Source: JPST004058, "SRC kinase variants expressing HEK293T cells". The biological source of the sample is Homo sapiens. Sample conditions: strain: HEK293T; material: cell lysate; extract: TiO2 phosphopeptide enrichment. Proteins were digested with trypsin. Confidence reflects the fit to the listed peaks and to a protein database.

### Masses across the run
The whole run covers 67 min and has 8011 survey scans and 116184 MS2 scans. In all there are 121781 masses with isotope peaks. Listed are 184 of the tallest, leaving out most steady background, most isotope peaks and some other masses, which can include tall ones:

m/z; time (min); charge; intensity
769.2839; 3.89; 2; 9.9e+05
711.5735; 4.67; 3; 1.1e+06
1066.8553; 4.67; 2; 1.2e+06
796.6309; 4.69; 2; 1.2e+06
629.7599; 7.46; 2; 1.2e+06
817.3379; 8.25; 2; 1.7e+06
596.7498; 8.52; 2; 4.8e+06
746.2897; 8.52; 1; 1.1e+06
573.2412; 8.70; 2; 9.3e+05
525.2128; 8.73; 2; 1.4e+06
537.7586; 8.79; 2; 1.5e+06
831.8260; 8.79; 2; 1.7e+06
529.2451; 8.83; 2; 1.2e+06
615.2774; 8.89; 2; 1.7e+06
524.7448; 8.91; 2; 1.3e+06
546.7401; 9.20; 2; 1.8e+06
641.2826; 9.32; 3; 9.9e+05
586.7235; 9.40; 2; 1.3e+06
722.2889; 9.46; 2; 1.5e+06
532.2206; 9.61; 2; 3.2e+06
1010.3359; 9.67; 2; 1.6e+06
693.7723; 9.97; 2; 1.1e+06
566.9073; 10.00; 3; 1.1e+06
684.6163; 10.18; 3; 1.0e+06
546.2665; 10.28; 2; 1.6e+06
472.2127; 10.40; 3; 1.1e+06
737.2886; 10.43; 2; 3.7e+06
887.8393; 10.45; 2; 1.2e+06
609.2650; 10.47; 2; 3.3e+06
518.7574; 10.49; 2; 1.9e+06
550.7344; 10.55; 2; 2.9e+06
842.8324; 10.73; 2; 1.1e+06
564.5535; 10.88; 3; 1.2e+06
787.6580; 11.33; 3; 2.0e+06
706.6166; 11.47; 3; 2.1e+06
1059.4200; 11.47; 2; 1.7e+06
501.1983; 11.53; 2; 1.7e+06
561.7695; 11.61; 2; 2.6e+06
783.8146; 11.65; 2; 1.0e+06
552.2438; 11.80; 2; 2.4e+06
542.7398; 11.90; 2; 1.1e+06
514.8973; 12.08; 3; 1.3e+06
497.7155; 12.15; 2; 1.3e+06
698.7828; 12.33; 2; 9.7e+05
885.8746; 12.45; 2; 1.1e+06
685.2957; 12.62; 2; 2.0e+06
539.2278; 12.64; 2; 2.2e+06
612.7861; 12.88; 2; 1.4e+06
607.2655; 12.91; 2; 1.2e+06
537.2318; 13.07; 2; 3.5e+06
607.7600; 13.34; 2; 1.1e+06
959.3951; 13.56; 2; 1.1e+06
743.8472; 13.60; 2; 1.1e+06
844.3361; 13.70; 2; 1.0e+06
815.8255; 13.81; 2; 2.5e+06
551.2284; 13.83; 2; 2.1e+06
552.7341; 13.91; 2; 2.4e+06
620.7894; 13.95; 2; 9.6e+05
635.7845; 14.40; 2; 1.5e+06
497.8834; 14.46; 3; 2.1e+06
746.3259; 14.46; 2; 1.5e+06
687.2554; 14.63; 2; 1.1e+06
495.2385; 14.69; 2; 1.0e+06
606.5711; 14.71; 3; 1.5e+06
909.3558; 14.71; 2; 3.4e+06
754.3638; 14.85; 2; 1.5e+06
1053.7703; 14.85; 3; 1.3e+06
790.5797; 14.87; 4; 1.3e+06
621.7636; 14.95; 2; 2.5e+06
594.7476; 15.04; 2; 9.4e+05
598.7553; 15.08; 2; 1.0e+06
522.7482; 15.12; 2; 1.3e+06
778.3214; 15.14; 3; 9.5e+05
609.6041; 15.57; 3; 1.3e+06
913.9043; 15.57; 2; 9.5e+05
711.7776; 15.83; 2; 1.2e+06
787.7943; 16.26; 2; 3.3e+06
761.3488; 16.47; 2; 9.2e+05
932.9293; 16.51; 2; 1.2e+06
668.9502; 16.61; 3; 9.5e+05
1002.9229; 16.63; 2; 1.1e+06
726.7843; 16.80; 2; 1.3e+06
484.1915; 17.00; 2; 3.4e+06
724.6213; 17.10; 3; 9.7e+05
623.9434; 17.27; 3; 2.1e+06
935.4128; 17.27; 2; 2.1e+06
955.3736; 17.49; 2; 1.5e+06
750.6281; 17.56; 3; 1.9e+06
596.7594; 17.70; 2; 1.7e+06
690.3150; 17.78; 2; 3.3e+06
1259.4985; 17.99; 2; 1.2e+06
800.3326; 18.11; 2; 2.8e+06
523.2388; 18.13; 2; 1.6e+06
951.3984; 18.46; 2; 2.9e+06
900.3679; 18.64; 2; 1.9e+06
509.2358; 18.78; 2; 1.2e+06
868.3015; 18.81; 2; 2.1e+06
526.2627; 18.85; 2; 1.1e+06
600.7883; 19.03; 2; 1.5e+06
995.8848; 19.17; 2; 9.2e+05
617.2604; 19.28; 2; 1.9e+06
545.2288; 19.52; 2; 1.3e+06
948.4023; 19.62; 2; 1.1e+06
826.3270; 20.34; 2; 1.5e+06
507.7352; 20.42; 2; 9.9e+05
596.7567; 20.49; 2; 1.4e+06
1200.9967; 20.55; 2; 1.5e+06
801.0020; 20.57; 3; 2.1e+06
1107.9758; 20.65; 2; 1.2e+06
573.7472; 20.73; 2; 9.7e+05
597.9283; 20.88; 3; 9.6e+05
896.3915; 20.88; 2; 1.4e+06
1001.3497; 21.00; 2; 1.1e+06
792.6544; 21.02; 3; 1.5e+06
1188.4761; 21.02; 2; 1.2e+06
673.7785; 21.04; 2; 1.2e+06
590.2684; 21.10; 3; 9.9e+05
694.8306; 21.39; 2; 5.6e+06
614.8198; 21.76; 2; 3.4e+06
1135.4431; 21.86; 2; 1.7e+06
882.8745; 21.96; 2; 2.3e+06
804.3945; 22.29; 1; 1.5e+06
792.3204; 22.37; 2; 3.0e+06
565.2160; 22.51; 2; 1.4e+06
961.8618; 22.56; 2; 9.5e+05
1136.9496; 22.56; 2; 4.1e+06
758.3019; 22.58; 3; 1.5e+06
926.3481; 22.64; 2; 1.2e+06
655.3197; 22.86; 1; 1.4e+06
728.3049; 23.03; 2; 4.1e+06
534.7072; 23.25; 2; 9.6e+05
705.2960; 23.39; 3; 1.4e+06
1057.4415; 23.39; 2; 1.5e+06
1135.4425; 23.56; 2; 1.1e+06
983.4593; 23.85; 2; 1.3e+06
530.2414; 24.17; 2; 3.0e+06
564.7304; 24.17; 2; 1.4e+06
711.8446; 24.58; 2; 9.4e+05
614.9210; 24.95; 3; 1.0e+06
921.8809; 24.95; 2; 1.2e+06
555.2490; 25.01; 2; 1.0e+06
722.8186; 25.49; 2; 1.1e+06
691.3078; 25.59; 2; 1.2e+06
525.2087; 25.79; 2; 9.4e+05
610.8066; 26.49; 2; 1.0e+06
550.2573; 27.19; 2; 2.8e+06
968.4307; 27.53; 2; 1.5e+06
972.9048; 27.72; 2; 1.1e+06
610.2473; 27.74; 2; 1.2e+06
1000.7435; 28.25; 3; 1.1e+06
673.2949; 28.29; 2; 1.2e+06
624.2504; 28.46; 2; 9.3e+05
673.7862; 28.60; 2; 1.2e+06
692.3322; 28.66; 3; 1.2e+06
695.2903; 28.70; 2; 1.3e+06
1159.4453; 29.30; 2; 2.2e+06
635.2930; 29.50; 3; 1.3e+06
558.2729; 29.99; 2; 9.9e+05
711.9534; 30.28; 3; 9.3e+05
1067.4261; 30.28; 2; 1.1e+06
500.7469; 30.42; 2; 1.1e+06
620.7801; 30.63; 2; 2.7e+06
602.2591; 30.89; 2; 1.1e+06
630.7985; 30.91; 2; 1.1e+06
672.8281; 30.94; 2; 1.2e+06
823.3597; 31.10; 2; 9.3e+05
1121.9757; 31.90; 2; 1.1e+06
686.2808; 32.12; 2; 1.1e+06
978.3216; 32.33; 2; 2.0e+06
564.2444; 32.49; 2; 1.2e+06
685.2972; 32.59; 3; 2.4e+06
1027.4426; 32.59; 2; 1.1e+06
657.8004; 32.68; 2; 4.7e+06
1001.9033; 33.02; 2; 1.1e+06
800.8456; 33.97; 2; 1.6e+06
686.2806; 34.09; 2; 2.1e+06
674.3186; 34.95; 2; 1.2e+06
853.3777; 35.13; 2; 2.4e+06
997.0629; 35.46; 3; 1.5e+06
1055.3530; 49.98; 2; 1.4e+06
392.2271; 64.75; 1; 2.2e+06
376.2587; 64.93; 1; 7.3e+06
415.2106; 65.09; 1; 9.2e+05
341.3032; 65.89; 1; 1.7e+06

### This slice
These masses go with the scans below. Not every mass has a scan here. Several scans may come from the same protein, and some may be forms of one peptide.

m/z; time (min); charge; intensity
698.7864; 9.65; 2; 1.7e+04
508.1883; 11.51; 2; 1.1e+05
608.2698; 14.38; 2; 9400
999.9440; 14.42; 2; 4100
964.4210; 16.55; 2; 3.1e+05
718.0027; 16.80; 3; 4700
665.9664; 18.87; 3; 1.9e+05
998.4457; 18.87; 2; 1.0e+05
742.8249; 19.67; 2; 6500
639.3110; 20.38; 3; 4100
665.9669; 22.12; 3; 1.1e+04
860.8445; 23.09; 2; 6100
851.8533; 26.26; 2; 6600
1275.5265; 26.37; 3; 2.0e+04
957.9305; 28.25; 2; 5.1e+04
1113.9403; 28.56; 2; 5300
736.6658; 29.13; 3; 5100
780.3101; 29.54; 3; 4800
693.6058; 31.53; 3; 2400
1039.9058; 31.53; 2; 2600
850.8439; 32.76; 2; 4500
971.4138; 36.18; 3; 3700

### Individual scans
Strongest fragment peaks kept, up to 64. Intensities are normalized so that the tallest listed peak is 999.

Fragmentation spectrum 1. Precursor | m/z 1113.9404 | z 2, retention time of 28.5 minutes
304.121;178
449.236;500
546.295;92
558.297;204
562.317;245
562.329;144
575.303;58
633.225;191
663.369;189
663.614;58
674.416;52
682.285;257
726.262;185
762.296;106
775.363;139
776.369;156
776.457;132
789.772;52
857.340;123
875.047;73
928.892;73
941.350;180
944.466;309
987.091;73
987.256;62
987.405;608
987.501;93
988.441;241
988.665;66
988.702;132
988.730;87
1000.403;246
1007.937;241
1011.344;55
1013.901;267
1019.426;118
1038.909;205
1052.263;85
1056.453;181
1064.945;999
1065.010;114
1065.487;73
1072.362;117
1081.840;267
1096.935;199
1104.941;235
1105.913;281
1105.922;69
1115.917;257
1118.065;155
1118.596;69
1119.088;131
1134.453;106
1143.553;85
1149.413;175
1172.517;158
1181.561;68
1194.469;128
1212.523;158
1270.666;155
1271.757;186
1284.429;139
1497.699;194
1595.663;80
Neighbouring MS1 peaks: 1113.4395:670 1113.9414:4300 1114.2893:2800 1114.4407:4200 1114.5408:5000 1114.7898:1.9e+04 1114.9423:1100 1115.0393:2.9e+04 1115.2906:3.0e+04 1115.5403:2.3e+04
Proposed sequence: NSADDEELT(+79.97)NDS(+79.97)LTLSQSK, 95%
From: PHD finger protein 14 (PHF14, O94880)
Annotated peaks: y4 at 449.236 | y5 at 562.317 | y6 at 663.369 | y7 at 776.457 | y16-H3PO4++ at 928.892 | y18-H3PO4++ at 1007.937 | precursor-H3PO4++ at 1064.945 | precursor-H2O++ at 1104.941 | y10 at 1172.517 | b11 at 1284.429 | y13-H3PO4 at 1497.699 | y13 at 1595.663

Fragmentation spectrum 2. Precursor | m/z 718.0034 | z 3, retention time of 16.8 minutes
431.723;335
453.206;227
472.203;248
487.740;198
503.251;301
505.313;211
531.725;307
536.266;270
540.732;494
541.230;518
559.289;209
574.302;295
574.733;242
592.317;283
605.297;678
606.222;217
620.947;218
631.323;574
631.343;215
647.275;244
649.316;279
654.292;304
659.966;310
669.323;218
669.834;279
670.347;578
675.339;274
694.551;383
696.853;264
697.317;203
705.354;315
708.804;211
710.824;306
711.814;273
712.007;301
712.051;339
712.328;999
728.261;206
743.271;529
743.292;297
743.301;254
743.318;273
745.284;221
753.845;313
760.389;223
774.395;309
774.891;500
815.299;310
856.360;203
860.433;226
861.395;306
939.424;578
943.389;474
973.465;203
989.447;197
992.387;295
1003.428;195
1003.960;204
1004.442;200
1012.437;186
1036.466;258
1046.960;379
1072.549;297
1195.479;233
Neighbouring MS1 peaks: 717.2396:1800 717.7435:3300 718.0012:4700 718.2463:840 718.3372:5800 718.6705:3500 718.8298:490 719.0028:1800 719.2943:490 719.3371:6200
Proposed sequence: RTSSAQVEGGVHSLHSY(+79.97)EK, 99%
From: Inosine-5'-monophosphate dehydrogenase 2 (IMPDH2, P12268)
Annotated peaks: y7++ at 472.203 | b5 at 503.251 | y8-H2O++ at 531.725 | y8++ at 540.732 | y8++ M+1 at 541.230 | b12++ at 605.297 | y4 at 606.222 | b6 at 631.323 | y11++ at 647.275 | b14-NH3++ at 696.853 | b14++ at 705.354 | y12++ at 711.814 | precursor-H2O+++ at 712.007 | precursor-NH3+++ at 712.328 | y5 at 743.271 | y6 at 856.360 | y17-NH3++ at 939.424 | y7 at 943.389 | b10 at 973.465 | y18-H2O++ at 989.447 | b18++ at 1003.428 | b11 at 1072.549

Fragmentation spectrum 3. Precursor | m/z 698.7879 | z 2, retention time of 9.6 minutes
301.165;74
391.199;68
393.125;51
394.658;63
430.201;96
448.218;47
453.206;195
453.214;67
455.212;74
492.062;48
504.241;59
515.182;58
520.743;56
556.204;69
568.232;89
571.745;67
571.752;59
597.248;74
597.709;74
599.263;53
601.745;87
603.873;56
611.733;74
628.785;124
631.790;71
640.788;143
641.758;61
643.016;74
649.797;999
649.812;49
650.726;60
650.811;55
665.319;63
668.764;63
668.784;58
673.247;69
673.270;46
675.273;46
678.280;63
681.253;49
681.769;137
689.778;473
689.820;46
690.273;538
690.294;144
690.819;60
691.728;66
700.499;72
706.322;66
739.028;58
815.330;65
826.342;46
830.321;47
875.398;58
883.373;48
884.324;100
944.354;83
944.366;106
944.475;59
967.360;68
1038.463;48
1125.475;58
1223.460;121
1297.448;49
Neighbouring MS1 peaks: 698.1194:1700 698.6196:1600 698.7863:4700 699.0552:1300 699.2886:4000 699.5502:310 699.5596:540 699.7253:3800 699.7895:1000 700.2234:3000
Proposed sequence: SRGEY(+79.97)RDYDR, 95%
From: Serrate RNA effector molecule homolog (SRRT, Q9BXP5)
Annotated peaks: b3 at 301.165 | b4 at 430.201 | y3 at 453.206 | y4 at 568.232 | b9++ at 611.733 | precursor-H3PO4++ at 649.797 | b5 at 673.247 | precursor-H2O++ at 689.778 | precursor-NH3++ at 690.273 | y5-H2O at 706.322 | b7 at 944.366 | y6 at 967.360

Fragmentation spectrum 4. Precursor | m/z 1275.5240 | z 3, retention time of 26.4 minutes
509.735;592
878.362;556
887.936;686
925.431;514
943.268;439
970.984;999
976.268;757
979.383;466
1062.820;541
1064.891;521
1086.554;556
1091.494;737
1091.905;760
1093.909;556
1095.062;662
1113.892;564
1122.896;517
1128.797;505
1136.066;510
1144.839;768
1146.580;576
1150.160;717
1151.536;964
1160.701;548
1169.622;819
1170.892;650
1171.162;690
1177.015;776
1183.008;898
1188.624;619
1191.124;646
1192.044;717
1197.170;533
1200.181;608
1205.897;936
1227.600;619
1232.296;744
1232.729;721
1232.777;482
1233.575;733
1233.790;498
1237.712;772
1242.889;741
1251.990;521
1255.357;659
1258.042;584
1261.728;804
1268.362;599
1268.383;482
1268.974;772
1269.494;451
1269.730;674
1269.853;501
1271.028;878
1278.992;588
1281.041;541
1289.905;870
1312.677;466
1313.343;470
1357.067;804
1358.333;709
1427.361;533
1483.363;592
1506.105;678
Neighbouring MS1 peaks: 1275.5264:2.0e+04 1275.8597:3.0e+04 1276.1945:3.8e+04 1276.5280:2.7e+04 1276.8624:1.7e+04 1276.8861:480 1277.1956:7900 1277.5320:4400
Proposed sequence: no reliable match

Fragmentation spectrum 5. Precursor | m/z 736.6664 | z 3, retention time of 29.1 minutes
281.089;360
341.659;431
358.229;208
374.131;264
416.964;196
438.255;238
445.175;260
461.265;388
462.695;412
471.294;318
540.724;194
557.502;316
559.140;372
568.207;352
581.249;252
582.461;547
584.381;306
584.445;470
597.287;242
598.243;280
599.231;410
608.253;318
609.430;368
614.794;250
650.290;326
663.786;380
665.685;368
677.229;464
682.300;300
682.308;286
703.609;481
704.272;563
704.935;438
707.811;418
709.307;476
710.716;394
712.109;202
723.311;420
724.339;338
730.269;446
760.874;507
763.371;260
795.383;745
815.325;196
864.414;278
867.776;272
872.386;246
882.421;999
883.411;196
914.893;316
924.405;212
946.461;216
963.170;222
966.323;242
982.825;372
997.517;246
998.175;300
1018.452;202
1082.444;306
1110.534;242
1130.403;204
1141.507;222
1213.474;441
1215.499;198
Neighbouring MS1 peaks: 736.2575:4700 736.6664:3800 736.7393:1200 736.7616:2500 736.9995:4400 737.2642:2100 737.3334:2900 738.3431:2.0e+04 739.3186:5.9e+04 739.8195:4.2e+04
Proposed sequence: RTGS(+79.97)NISGASSDISLDEQYK, 65%; else RT(+79.97)GSNISGASSDISLDEQYK, 15%; else RTGSNIS(+79.97)GASSDISLDEQYK, 5%
These differ only in where the modification sits.
From: Oxysterol-binding protein 1 (OSBP, P22059)
Annotated peaks for the leading candidate: y5++ at 341.659 | b9++ at 462.695 | b11-H2O++ at 540.724 | b12-H2O++ at 598.243 | b13-H3PO4++ at 614.794 | b13++ at 663.786 | y5 at 682.308 | b6 at 709.307 | y6 at 795.383 | y7-H2O at 864.414 | y7 at 882.421 | b9 at 924.405 | y9 at 1110.534 | b12 at 1213.474

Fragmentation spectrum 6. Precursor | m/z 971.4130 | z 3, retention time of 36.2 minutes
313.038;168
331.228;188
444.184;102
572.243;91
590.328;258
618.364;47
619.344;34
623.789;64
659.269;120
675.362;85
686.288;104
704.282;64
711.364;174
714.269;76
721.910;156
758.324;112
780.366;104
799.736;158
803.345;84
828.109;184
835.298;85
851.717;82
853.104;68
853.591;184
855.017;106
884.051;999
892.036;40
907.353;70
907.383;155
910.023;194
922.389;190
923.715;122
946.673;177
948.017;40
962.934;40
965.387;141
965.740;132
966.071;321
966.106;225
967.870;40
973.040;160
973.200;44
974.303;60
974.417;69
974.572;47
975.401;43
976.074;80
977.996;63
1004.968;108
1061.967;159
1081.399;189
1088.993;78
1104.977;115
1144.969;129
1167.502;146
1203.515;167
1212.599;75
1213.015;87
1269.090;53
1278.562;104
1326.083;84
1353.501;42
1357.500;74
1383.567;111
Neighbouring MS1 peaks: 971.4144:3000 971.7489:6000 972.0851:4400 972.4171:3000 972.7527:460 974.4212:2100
Proposed sequence: FDPETNSDDAC(+57.02)TY(+79.97)HPGVPVFHDALK, 60%; else anything else, 40%
From: Cysteine and histidine-rich domain-containing protein 1 (CHORDC1, Q9UHD1), if the peptide is right
Annotated peaks: y3 at 331.228 | b5-H2O at 572.243 | y11++ at 590.328 | b6-H2O at 686.288 | b6 at 704.282 | y13++ at 780.366 | y23+++ at 884.051 | y24+++ at 922.389 | precursor-NH3+++ at 965.740 | precursor-NH3+++ M+1 at 966.071 | y19++ at 1104.977 | y21-H2O++ at 1203.515 | b12 at 1353.501 | b24++ at 1383.567

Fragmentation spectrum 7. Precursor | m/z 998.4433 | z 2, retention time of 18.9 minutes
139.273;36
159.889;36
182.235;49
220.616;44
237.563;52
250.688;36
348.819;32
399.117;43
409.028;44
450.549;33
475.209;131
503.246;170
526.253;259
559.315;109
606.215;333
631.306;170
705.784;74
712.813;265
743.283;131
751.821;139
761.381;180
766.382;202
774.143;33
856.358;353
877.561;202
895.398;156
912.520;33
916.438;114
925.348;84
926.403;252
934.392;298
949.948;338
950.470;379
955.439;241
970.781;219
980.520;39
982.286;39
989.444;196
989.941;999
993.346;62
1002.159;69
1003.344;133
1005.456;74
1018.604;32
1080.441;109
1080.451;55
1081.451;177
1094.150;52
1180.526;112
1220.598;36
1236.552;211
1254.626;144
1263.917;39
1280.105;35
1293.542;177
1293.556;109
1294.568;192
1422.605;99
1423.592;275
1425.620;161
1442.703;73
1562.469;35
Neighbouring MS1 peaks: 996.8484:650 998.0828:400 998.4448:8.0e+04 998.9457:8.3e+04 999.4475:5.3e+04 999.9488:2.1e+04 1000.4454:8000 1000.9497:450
Against scan 2, the neutral mass is about 156.12 Da lighter. Shared peaks include scan 2's y4, y5 and y6. Shifted by that mass: scan 2's b6 to 475.209 (b5 here), b11 to 916.438 (b10 here).
Proposed sequence: TSSAQVEGGVHSLHSY(+79.97)EK, 85%; else anything else, 15%
From: Inosine-5'-monophosphate dehydrogenase 2 (IMPDH2, P12268)
Annotated peaks: b5 at 475.209 | y4 at 606.215 | y5 at 743.283 | y6 at 856.358 | y16-H2O++ at 895.398 | b10 at 916.438 | precursor-H2O++ at 989.444 | precursor-NH3++ at 989.941 | y8 at 1080.451 | y10 at 1236.552 | y11 at 1293.556 | y12 at 1422.605

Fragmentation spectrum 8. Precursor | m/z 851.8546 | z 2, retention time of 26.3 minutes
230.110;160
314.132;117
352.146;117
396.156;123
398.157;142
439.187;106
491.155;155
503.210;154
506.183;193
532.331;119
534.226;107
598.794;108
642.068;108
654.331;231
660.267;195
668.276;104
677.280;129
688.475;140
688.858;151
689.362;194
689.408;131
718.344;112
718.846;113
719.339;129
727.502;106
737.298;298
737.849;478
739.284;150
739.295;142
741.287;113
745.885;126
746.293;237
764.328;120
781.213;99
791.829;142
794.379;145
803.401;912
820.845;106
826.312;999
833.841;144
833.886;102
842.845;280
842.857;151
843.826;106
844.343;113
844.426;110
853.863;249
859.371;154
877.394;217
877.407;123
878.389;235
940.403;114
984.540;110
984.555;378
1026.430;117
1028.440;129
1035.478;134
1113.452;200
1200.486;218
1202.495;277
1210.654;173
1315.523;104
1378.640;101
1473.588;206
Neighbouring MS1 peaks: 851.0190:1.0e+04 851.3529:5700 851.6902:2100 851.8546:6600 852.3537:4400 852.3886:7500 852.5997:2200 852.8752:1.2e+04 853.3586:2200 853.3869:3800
Proposed sequence: TQTGDSSSISSFSY(+79.97)R, 98%
From: GRIP1-associated protein 1 (GRIPAP1, Q4V328)
Annotated peaks: b2 at 230.110 | b3-NH3 at 314.132 | b5 at 503.210 | b7 at 677.280 | y13++ at 737.298 | y5 at 739.284 | b8-H2O at 746.293 | y6 at 826.312 | precursor-H2O++ at 842.845 | b9-H2O at 859.371 | b9 at 877.394 | b9 M+1 at 878.389 | y8 at 1026.430 | y9 at 1113.452 | y10 at 1200.486 | y11 at 1315.523 | y13 at 1473.588

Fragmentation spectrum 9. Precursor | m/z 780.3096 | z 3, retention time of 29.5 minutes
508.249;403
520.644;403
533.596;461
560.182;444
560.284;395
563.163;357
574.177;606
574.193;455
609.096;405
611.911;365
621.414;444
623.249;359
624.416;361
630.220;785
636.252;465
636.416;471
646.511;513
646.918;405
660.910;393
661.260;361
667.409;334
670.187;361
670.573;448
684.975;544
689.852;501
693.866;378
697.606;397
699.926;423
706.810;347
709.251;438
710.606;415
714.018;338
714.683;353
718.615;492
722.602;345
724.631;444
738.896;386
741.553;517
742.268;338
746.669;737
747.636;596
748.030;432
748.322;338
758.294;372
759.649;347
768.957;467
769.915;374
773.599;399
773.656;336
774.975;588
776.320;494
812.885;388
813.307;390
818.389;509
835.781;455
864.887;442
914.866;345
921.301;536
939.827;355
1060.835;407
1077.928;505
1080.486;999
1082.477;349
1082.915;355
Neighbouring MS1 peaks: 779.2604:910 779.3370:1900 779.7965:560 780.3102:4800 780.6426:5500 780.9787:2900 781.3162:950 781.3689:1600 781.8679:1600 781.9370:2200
Proposed sequence: GQY(+79.97)EHY(+79.97)HAIFDQMQQQR, 60%; else anything else, 40%
From: Serine/threonine-protein kinase Nek1 (NEK1, Q96PY6), if the peptide is right
Annotated peaks: b9++ at 630.220 | y15+++ at 718.615 | precursor-H3PO4+++ at 747.636 | y6 at 818.389 | y8 at 1080.486 | b16++ at 1082.915

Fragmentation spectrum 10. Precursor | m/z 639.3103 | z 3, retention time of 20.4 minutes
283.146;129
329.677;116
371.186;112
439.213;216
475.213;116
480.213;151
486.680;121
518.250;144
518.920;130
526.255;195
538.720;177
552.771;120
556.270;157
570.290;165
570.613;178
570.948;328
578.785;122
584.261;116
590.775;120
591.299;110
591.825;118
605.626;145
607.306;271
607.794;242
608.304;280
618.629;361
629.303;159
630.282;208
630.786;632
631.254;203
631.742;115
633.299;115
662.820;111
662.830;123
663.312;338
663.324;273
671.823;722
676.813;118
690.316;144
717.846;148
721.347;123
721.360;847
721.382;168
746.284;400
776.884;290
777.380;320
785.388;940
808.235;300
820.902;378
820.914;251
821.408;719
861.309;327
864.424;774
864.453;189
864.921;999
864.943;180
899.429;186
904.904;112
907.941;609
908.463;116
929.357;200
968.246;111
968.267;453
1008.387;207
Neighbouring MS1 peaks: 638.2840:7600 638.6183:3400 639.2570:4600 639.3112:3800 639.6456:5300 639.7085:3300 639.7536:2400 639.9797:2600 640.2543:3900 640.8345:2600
Relative to scan 7, this peptide measures about 79.96 Da lighter. The peaks in common include that scan's b5. Moved by the same mass: that scan's y4 to 526.255, y5 to 663.312.
Proposed sequence: TSSAQVEGGVHSLHSYEK, 99%
From: Inosine-5'-monophosphate dehydrogenase 2 (IMPDH2, P12268)
Annotated peaks: y3 at 439.213 | b5 at 475.213 | b11-H2O++ at 518.250 | y4 at 526.255 | b6-H2O at 556.270 | y10++ at 578.785 | y17+++ at 605.626 | y11++ at 607.306 | precursor-H2O+++ at 633.299 | y12-H2O++ at 662.820 | y5 at 663.312 | y12++ at 671.823 | y13++ at 721.360 | y14-NH3++ at 776.884 | y14-NH3++ M+1 at 777.380 | y14++ at 785.388 | b16++ at 820.902 | b16++ M+1 at 821.408 | y16++ at 864.424 | y16++ M+1 at 864.921 | y17-NH3++ at 899.429 | y17++ at 907.941

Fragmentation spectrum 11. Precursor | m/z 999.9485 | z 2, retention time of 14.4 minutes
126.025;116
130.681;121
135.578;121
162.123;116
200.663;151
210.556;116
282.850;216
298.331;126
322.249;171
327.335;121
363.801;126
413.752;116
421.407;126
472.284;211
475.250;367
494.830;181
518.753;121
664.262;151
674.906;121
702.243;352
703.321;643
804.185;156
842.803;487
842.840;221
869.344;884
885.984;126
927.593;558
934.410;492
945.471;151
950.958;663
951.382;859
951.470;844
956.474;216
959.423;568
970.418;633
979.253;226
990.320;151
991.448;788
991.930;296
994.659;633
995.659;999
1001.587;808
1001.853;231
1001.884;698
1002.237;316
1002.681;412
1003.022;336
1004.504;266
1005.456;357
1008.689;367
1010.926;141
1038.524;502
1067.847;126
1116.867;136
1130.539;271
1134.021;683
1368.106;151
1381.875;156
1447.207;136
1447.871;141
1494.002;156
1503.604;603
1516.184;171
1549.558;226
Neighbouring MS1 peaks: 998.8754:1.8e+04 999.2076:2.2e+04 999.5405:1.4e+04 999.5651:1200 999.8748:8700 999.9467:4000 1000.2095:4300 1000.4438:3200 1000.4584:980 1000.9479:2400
Proposed sequence: RKPDY(+79.97)EPVENTDEAQK, 60%; else anything else, 40%
From: ADP-ribosylation factor GTPase-activating protein 3 (ARFGAP3, Q9NP61), if the peptide is right
Annotated peaks: y4 at 475.250 | b6 at 869.344 | y8 at 934.410 | precursor-H3PO4++ at 950.958 | precursor-NH3++ at 991.448 | y10 at 1130.539

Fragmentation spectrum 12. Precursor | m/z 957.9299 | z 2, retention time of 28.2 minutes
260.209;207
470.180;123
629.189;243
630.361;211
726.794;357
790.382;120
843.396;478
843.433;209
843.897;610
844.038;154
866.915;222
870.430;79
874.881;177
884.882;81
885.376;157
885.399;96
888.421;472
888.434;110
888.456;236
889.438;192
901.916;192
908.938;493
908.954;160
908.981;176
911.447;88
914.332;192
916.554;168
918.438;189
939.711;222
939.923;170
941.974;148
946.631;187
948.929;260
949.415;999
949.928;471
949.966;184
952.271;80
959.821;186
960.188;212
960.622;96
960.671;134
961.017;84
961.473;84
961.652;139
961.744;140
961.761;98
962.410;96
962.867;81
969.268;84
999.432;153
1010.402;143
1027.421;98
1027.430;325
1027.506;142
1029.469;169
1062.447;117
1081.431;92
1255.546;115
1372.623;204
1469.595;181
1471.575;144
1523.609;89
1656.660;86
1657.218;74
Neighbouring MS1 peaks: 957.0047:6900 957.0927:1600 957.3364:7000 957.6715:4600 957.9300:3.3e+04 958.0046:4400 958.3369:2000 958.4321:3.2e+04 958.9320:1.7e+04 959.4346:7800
Proposed sequence: NDVGY(+79.97)RELPETDADLK, 90%
From: Histone PARylation factor 1 (HPF1, Q9NWY4)
Annotated peaks: b5 at 629.189 | b12-NH3++ at 726.794 | y14++ at 843.396 | y14++ M+1 at 843.897 | y8-H2O at 870.430 | b15++ at 884.882 | y8 at 888.434 | precursor-H3PO4++ at 908.938 | b7 at 914.332 | precursor-H2O++ at 948.929 | precursor-NH3++ at 949.415 | a8 at 999.432 | b8-NH3 at 1010.402 | b8 at 1027.421 | b12 at 1469.595 | b13-NH3 at 1523.609

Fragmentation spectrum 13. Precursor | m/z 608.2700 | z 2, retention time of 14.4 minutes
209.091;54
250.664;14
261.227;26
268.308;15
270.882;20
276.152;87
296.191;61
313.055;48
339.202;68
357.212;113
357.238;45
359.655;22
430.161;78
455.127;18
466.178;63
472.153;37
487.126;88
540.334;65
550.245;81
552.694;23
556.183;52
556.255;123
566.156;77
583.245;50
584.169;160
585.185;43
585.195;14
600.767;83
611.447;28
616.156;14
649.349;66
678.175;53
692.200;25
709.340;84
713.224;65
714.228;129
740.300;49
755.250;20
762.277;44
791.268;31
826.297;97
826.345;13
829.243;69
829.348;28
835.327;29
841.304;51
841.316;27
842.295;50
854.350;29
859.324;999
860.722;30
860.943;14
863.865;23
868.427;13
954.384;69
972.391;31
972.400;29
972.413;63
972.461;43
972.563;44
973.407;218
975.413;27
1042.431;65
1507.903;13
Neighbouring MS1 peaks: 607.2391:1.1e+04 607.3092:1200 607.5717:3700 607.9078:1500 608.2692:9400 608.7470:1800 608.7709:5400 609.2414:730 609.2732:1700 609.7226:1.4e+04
Proposed sequence: DKLPNY(+79.97)EEK, 98%
From: Acireductone dioxygenase (ADI1, Q9BV57)
Annotated peaks: y2 at 276.152 | b3-H2O at 339.202 | b3 at 357.212 | y6++ at 430.161 | y5 at 762.277 | y6-H2O at 841.316 | y6-NH3 at 842.295 | y6 at 859.324 | y7-H2O at 954.384 | y7 at 972.413

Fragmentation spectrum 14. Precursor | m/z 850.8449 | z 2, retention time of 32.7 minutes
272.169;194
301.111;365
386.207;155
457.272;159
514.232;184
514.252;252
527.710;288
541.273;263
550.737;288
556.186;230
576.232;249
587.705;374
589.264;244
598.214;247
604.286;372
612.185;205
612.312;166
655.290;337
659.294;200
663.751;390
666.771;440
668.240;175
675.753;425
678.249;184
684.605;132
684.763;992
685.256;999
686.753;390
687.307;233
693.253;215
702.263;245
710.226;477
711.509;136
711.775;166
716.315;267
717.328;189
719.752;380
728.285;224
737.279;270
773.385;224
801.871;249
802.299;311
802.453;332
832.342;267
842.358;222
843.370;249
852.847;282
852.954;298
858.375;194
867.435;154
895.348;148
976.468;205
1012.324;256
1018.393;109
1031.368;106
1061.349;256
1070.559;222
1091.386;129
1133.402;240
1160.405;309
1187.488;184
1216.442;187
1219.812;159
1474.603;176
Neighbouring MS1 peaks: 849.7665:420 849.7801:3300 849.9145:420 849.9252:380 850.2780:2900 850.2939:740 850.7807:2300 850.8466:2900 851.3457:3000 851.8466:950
Proposed sequence: VQAWY(+79.97)MDDAPGDPR, 90%
From: Acireductone dioxygenase (ADI1, Q9BV57)
Annotated peaks: y2 at 272.169 | y5 at 541.273 | y6 at 612.312 | y11-NH3++ at 693.253 | b5 at 728.285 | y12++ at 737.279 | y8 at 842.358 | b9 at 1160.405 | y10 at 1216.442

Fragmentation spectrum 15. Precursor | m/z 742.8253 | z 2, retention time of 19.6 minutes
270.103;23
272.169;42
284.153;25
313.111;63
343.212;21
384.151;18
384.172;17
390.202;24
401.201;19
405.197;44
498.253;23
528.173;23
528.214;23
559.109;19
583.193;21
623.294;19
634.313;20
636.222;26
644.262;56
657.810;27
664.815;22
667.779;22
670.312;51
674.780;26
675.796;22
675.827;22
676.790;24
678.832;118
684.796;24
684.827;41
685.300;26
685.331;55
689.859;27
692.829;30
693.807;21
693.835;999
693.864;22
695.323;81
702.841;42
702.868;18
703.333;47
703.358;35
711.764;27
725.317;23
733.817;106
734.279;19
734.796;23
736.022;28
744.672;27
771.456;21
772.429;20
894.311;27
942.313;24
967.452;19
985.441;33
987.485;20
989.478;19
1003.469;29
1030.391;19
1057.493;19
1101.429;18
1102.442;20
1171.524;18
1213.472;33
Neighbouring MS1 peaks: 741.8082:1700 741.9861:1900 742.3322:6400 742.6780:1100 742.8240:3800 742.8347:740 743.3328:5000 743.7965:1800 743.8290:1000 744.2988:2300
Proposed sequence: RSSS(+79.97)EDAESLAPR, 30%; else RS(+79.97)SSEDAESLAPR, 30%; else RSS(+79.97)SEDAESLAPR, 25%
These differ only in where the modification sits.
From: La-related protein 7 (LARP7, Q4G0J3)
Annotated peaks for the leading candidate: y2 at 272.169 | y3 at 343.212 | internal-AESL at 401.201 | b6-H3PO4 at 644.262 | precursor-H3PO4++ at 693.835 | precursor-H2O++ at 733.817 | b8 at 942.313 | y9 at 987.485 | b11 at 1213.472

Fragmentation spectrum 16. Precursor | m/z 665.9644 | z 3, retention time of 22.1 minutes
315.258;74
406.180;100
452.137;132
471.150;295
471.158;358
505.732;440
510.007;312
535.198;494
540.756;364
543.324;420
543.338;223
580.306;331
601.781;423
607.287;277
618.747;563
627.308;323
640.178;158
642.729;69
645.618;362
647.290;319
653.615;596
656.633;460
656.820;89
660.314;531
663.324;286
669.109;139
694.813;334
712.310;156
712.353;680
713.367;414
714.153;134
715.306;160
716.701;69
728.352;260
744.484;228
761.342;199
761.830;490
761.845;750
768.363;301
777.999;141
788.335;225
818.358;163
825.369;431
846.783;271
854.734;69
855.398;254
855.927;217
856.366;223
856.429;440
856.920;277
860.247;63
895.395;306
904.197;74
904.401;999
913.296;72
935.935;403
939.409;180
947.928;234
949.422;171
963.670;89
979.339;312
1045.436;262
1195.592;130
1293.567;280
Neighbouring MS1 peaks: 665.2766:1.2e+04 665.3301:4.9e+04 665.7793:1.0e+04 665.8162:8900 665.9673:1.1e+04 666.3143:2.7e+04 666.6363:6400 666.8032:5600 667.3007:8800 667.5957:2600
Proposed sequence: TSSAQVEGGVHSLHSY(+79.97)EK, 50%; else TSSAQVEGGVHS(+79.97)LHSYEK, 20%; else TSSAQVEGGVHSLHS(+79.97)YEK, 20%
These differ only in where the modification sits.
From: Inosine-5'-monophosphate dehydrogenase 2 (IMPDH2, P12268)
Annotated peaks for the leading candidate: b13++ at 627.308 | y11++ at 647.290 | y13++ at 761.342 | y14++ at 825.369 | y6 at 856.366 | y16-H2O++ at 895.395 | y16++ at 904.401 | y17-NH3++ at 939.409 | y17++ at 947.928 | y11 at 1293.567

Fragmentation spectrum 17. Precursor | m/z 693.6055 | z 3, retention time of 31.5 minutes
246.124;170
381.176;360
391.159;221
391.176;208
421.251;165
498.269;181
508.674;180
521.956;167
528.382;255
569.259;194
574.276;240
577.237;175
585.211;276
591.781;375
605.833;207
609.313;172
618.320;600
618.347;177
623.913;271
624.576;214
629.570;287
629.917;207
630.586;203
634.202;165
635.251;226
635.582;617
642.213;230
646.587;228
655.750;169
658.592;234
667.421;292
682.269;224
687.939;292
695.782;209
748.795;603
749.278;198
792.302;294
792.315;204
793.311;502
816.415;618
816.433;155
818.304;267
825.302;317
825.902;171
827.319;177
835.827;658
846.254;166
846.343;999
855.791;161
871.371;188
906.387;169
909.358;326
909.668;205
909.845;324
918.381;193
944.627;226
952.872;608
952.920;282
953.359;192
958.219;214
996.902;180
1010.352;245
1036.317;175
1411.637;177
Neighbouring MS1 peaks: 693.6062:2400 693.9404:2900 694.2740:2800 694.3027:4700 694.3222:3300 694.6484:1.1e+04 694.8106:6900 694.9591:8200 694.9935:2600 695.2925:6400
Proposed sequence: SSSFSSWDDSSDSY(+79.97)WKK, 90%
From: ADP-ribosylation factor GTPase-activating protein 3 (ARFGAP3, Q9NP61)
Annotated peaks: b4-H2O at 391.159 | y15+++ at 635.582 | y10++ at 655.750 | precursor-NH3+++ at 687.939 | y11++ at 748.795 | y12++ at 792.302 | y13-NH3++ at 827.319 | y13++ at 835.827 | y6 at 906.387 | y14++ at 909.358 | y15++ at 952.872

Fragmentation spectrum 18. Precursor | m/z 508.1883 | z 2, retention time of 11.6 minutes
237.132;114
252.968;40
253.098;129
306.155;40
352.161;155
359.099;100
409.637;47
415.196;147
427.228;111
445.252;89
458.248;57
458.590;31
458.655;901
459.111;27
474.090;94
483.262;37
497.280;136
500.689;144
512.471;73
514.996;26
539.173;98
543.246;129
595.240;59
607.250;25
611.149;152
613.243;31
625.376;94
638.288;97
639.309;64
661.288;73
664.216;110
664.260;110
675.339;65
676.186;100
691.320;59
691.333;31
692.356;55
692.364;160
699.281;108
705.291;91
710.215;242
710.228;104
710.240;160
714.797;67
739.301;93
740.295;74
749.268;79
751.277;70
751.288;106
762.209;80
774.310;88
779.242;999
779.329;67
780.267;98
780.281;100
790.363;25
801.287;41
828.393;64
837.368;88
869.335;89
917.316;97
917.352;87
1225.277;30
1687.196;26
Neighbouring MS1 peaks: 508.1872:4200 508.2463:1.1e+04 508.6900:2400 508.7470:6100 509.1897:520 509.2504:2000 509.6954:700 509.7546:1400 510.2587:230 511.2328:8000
Proposed sequence: VHDY(+79.97)DMR, 99%
From: YTH domain-containing protein 1 (YTHDC1, Q96MU7)
Annotated peaks: b2 at 237.132 | y2 at 306.155 | b3 at 352.161 | y6++ at 458.655 | internal-DY(+79.97)D at 474.090 | internal-HDY(+79.97)D at 611.149 | y4 at 664.216 | b5 at 710.215 | y5-NH3 at 762.209 | y5 at 779.242

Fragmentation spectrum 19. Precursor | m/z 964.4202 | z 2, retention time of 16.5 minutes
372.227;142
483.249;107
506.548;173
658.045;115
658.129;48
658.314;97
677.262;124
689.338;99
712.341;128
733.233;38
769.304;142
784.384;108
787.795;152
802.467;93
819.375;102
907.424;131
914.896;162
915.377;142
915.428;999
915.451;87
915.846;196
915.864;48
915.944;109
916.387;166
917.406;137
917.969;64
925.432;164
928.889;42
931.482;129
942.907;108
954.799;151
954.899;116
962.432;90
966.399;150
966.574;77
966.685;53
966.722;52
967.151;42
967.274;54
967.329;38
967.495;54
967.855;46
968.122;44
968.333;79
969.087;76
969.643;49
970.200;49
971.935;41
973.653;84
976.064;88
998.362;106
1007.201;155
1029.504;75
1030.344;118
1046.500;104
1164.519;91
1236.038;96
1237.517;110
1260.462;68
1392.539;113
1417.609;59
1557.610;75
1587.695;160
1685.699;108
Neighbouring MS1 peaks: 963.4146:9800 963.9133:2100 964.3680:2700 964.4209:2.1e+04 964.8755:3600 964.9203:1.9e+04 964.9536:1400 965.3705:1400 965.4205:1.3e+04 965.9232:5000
Proposed sequence: SRPTSEGS(+79.97)DIESTEPQK, 75%; else S(+79.97)RPTSEGSDIESTEPQK, 10%; else anything else, 15%
These differ only in where the modification sits.
From: La-related protein 7 (LARP7, Q4G0J3)
Annotated peaks for the leading candidate: y3 at 372.227 | y4-H2O at 483.249 | b6 at 658.314 | y6 at 689.338 | precursor-H3PO4++ at 915.428 | y8 at 931.482 | y9 at 1046.500

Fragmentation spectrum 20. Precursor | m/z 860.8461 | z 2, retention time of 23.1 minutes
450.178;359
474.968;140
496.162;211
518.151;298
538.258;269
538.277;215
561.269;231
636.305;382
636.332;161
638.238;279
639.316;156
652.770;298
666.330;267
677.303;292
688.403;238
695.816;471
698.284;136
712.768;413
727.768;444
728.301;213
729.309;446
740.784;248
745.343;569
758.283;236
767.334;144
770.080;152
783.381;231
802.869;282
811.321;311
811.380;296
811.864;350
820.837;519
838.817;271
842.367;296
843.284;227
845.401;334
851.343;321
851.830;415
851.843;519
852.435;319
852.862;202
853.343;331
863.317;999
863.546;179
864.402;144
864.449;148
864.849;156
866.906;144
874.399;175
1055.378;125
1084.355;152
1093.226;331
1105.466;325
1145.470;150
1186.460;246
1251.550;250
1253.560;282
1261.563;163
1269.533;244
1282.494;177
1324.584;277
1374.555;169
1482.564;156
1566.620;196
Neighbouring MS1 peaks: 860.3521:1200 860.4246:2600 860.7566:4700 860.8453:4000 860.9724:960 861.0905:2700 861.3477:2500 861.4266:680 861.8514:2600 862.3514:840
Proposed sequence: HTAEVQY(+79.97)NFTC(+57.02)DR, 90%
From: Zinc finger protein 653 (ZNF653, Q96CK0)
Annotated peaks: y3 at 450.178 | b5 at 538.258 | b6 at 666.330 | y5 at 698.284 | precursor-H3PO4++ at 811.864 | precursor-H2O++ at 851.843 | y7 at 1055.378 | y9 at 1282.494 | y11 at 1482.564 | y12-NH3 at 1566.620

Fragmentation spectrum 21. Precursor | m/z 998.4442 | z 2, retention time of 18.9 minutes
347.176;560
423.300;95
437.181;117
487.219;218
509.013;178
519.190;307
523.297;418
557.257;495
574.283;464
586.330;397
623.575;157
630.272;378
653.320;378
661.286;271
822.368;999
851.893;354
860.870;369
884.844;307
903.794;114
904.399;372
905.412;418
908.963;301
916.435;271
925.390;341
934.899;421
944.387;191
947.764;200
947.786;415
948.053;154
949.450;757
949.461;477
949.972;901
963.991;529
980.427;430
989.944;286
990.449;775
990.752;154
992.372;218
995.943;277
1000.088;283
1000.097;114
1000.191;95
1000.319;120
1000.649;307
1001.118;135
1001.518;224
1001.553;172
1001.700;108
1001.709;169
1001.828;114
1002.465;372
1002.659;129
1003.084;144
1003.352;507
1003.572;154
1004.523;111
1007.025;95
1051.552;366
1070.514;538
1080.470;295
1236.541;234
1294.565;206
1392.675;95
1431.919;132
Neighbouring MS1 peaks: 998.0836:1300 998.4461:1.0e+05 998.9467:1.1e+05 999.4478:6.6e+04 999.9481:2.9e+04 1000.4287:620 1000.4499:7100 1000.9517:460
Proposed sequence: TSSAQVEGGVHS(+79.97)LHSYEK, 55%; else TSSAQVEGGVHSLHSY(+79.97)EK, 20%; else TSSAQVEGGVHSLHS(+79.97)YEK, 10%
These differ only in where the modification sits.
From: Inosine-5'-monophosphate dehydrogenase 2 (IMPDH2, P12268)
Annotated peaks for the leading candidate: b6-NH3 at 557.257 | b6 at 574.283 | b16++ at 860.870 | y16++ at 904.399 | b10 at 916.435 | b17++ at 925.390 | precursor-H3PO4++ at 949.450 | y10 at 1236.541

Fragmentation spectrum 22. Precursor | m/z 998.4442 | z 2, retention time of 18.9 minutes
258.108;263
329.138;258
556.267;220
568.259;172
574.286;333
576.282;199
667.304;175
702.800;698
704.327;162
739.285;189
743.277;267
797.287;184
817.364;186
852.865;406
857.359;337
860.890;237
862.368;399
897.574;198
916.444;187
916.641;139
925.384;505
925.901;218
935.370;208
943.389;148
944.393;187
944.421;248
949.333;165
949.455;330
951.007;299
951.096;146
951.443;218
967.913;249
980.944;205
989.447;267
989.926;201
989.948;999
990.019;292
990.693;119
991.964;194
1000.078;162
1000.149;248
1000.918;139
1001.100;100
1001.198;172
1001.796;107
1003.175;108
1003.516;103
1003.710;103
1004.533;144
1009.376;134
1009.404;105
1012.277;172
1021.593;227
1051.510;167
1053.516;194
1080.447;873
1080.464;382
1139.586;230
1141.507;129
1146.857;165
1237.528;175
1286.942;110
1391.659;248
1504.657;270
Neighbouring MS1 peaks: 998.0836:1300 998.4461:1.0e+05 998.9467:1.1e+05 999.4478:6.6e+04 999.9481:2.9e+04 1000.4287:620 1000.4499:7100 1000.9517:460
The same precursor as scan 7 and at about the same time. Shared peaks include that scan's b10, y5 and y8.
Proposed sequence: TSSAQVEGGVHSLHSY(+79.97)EK, 85%; else anything else, 15%
From: Inosine-5'-monophosphate dehydrogenase 2 (IMPDH2, P12268)
Annotated peaks: b3-H2O at 258.108 | b6-H2O at 556.267 | b6 at 574.286 | y12-H2O++ at 702.800 | y5 at 743.277 | b9 at 817.364 | y15++ at 860.890 | b10 at 916.444 | b17++ at 925.384 | y7 at 943.389 | precursor-H3PO4++ at 949.455 | precursor-H2O++ at 989.447 | precursor-NH3++ at 989.926 | b11 at 1053.516 | y8 at 1080.447 | y13-NH3 at 1504.657

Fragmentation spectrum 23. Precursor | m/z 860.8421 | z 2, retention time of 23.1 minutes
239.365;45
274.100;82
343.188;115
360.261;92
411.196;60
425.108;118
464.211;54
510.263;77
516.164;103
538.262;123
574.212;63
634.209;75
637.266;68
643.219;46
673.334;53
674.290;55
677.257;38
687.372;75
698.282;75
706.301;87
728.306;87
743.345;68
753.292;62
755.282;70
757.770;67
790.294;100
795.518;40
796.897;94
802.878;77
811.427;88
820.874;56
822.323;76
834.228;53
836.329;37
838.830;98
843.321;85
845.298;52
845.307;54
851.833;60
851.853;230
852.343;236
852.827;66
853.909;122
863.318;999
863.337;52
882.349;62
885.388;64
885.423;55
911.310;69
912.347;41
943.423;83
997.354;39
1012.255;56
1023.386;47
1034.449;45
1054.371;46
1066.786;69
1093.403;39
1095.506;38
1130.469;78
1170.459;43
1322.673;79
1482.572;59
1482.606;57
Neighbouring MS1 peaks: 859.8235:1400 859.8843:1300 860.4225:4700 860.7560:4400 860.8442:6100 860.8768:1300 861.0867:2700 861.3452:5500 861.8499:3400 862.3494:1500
Proposed sequence: HTAEVQY(+79.97)NFTC(+57.02)DR, 90%
From: Zinc finger protein 653 (ZNF653, Q96CK0)
Annotated peaks: a5 at 510.263 | b5 at 538.262 | precursor-H2O++ at 851.833 | b8 at 1023.386 | b9 at 1170.459 | y11 at 1482.572

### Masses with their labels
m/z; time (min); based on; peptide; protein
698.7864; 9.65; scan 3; SRGEY(+79.97)RDYDR; SRRT
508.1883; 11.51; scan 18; VHDY(+79.97)DMR; YTHDC1
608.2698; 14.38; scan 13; DKLPNY(+79.97)EEK; ADI1
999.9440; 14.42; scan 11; RKPDY(+79.97)EPVENTDEAQK (uncertain); ARFGAP3, if the peptide is right
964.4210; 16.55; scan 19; SRPTSEGS(+79.97)DIESTEPQK (site uncertain); LARP7
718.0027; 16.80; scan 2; RTSSAQVEGGVHSLHSY(+79.97)EK; IMPDH2
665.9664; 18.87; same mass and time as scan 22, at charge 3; TSSAQVEGGVHSLHSY(+79.97)EK; IMPDH2
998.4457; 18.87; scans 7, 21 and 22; TSSAQVEGGVHSLHSY(+79.97)EK; IMPDH2
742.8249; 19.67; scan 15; RSSS(+79.97)EDAESLAPR (site uncertain); LARP7
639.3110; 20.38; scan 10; TSSAQVEGGVHSLHSYEK; IMPDH2
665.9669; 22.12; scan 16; TSSAQVEGGVHSLHSY(+79.97)EK (site uncertain); IMPDH2
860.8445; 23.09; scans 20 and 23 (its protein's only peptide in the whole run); HTAEVQY(+79.97)NFTC(+57.02)DR; ZNF653 (rests on one peptide)
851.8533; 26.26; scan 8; TQTGDSSSISSFSY(+79.97)R; GRIPAP1
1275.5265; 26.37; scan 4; no label; -
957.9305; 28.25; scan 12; NDVGY(+79.97)RELPETDADLK; HPF1
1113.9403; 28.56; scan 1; NSADDEELT(+79.97)NDS(+79.97)LTLSQSK; PHF14
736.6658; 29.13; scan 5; RTGS(+79.97)NISGASSDISLDEQYK (site uncertain); OSBP
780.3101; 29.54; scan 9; GQY(+79.97)EHY(+79.97)HAIFDQMQQQR (uncertain); NEK1, if the peptide is right
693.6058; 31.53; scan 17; SSSFSSWDDSSDSY(+79.97)WKK; ARFGAP3
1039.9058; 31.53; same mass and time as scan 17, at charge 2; SSSFSSWDDSSDSY(+79.97)WKK; ARFGAP3
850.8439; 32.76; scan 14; VQAWY(+79.97)MDDAPGDPR; ADI1
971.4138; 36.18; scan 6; FDPETNSDDAC(+57.02)TY(+79.97)HPGVPVFHDALK (uncertain); CHORDC1, if the peptide is right

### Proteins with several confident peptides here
- Scans 2, 7, 10, 16, 21 and 22: 2 peptides of Inosine-5'-monophosphate dehydrogenase 2 (IMPDH2, P12268). These scans cover residues 493-511 of its 514 residues.
- Scans 13 and 14: 2 peptides of Acireductone dioxygenase (ADI1, Q9BV57). These scans cover residues 2-15 and 72-80 of its 179 residues.
- Scans 15 and 19: 2 peptides of La-related protein 7 (LARP7, Q4G0J3). These scans cover residues 254-270 and 297-309 of its 582 residues.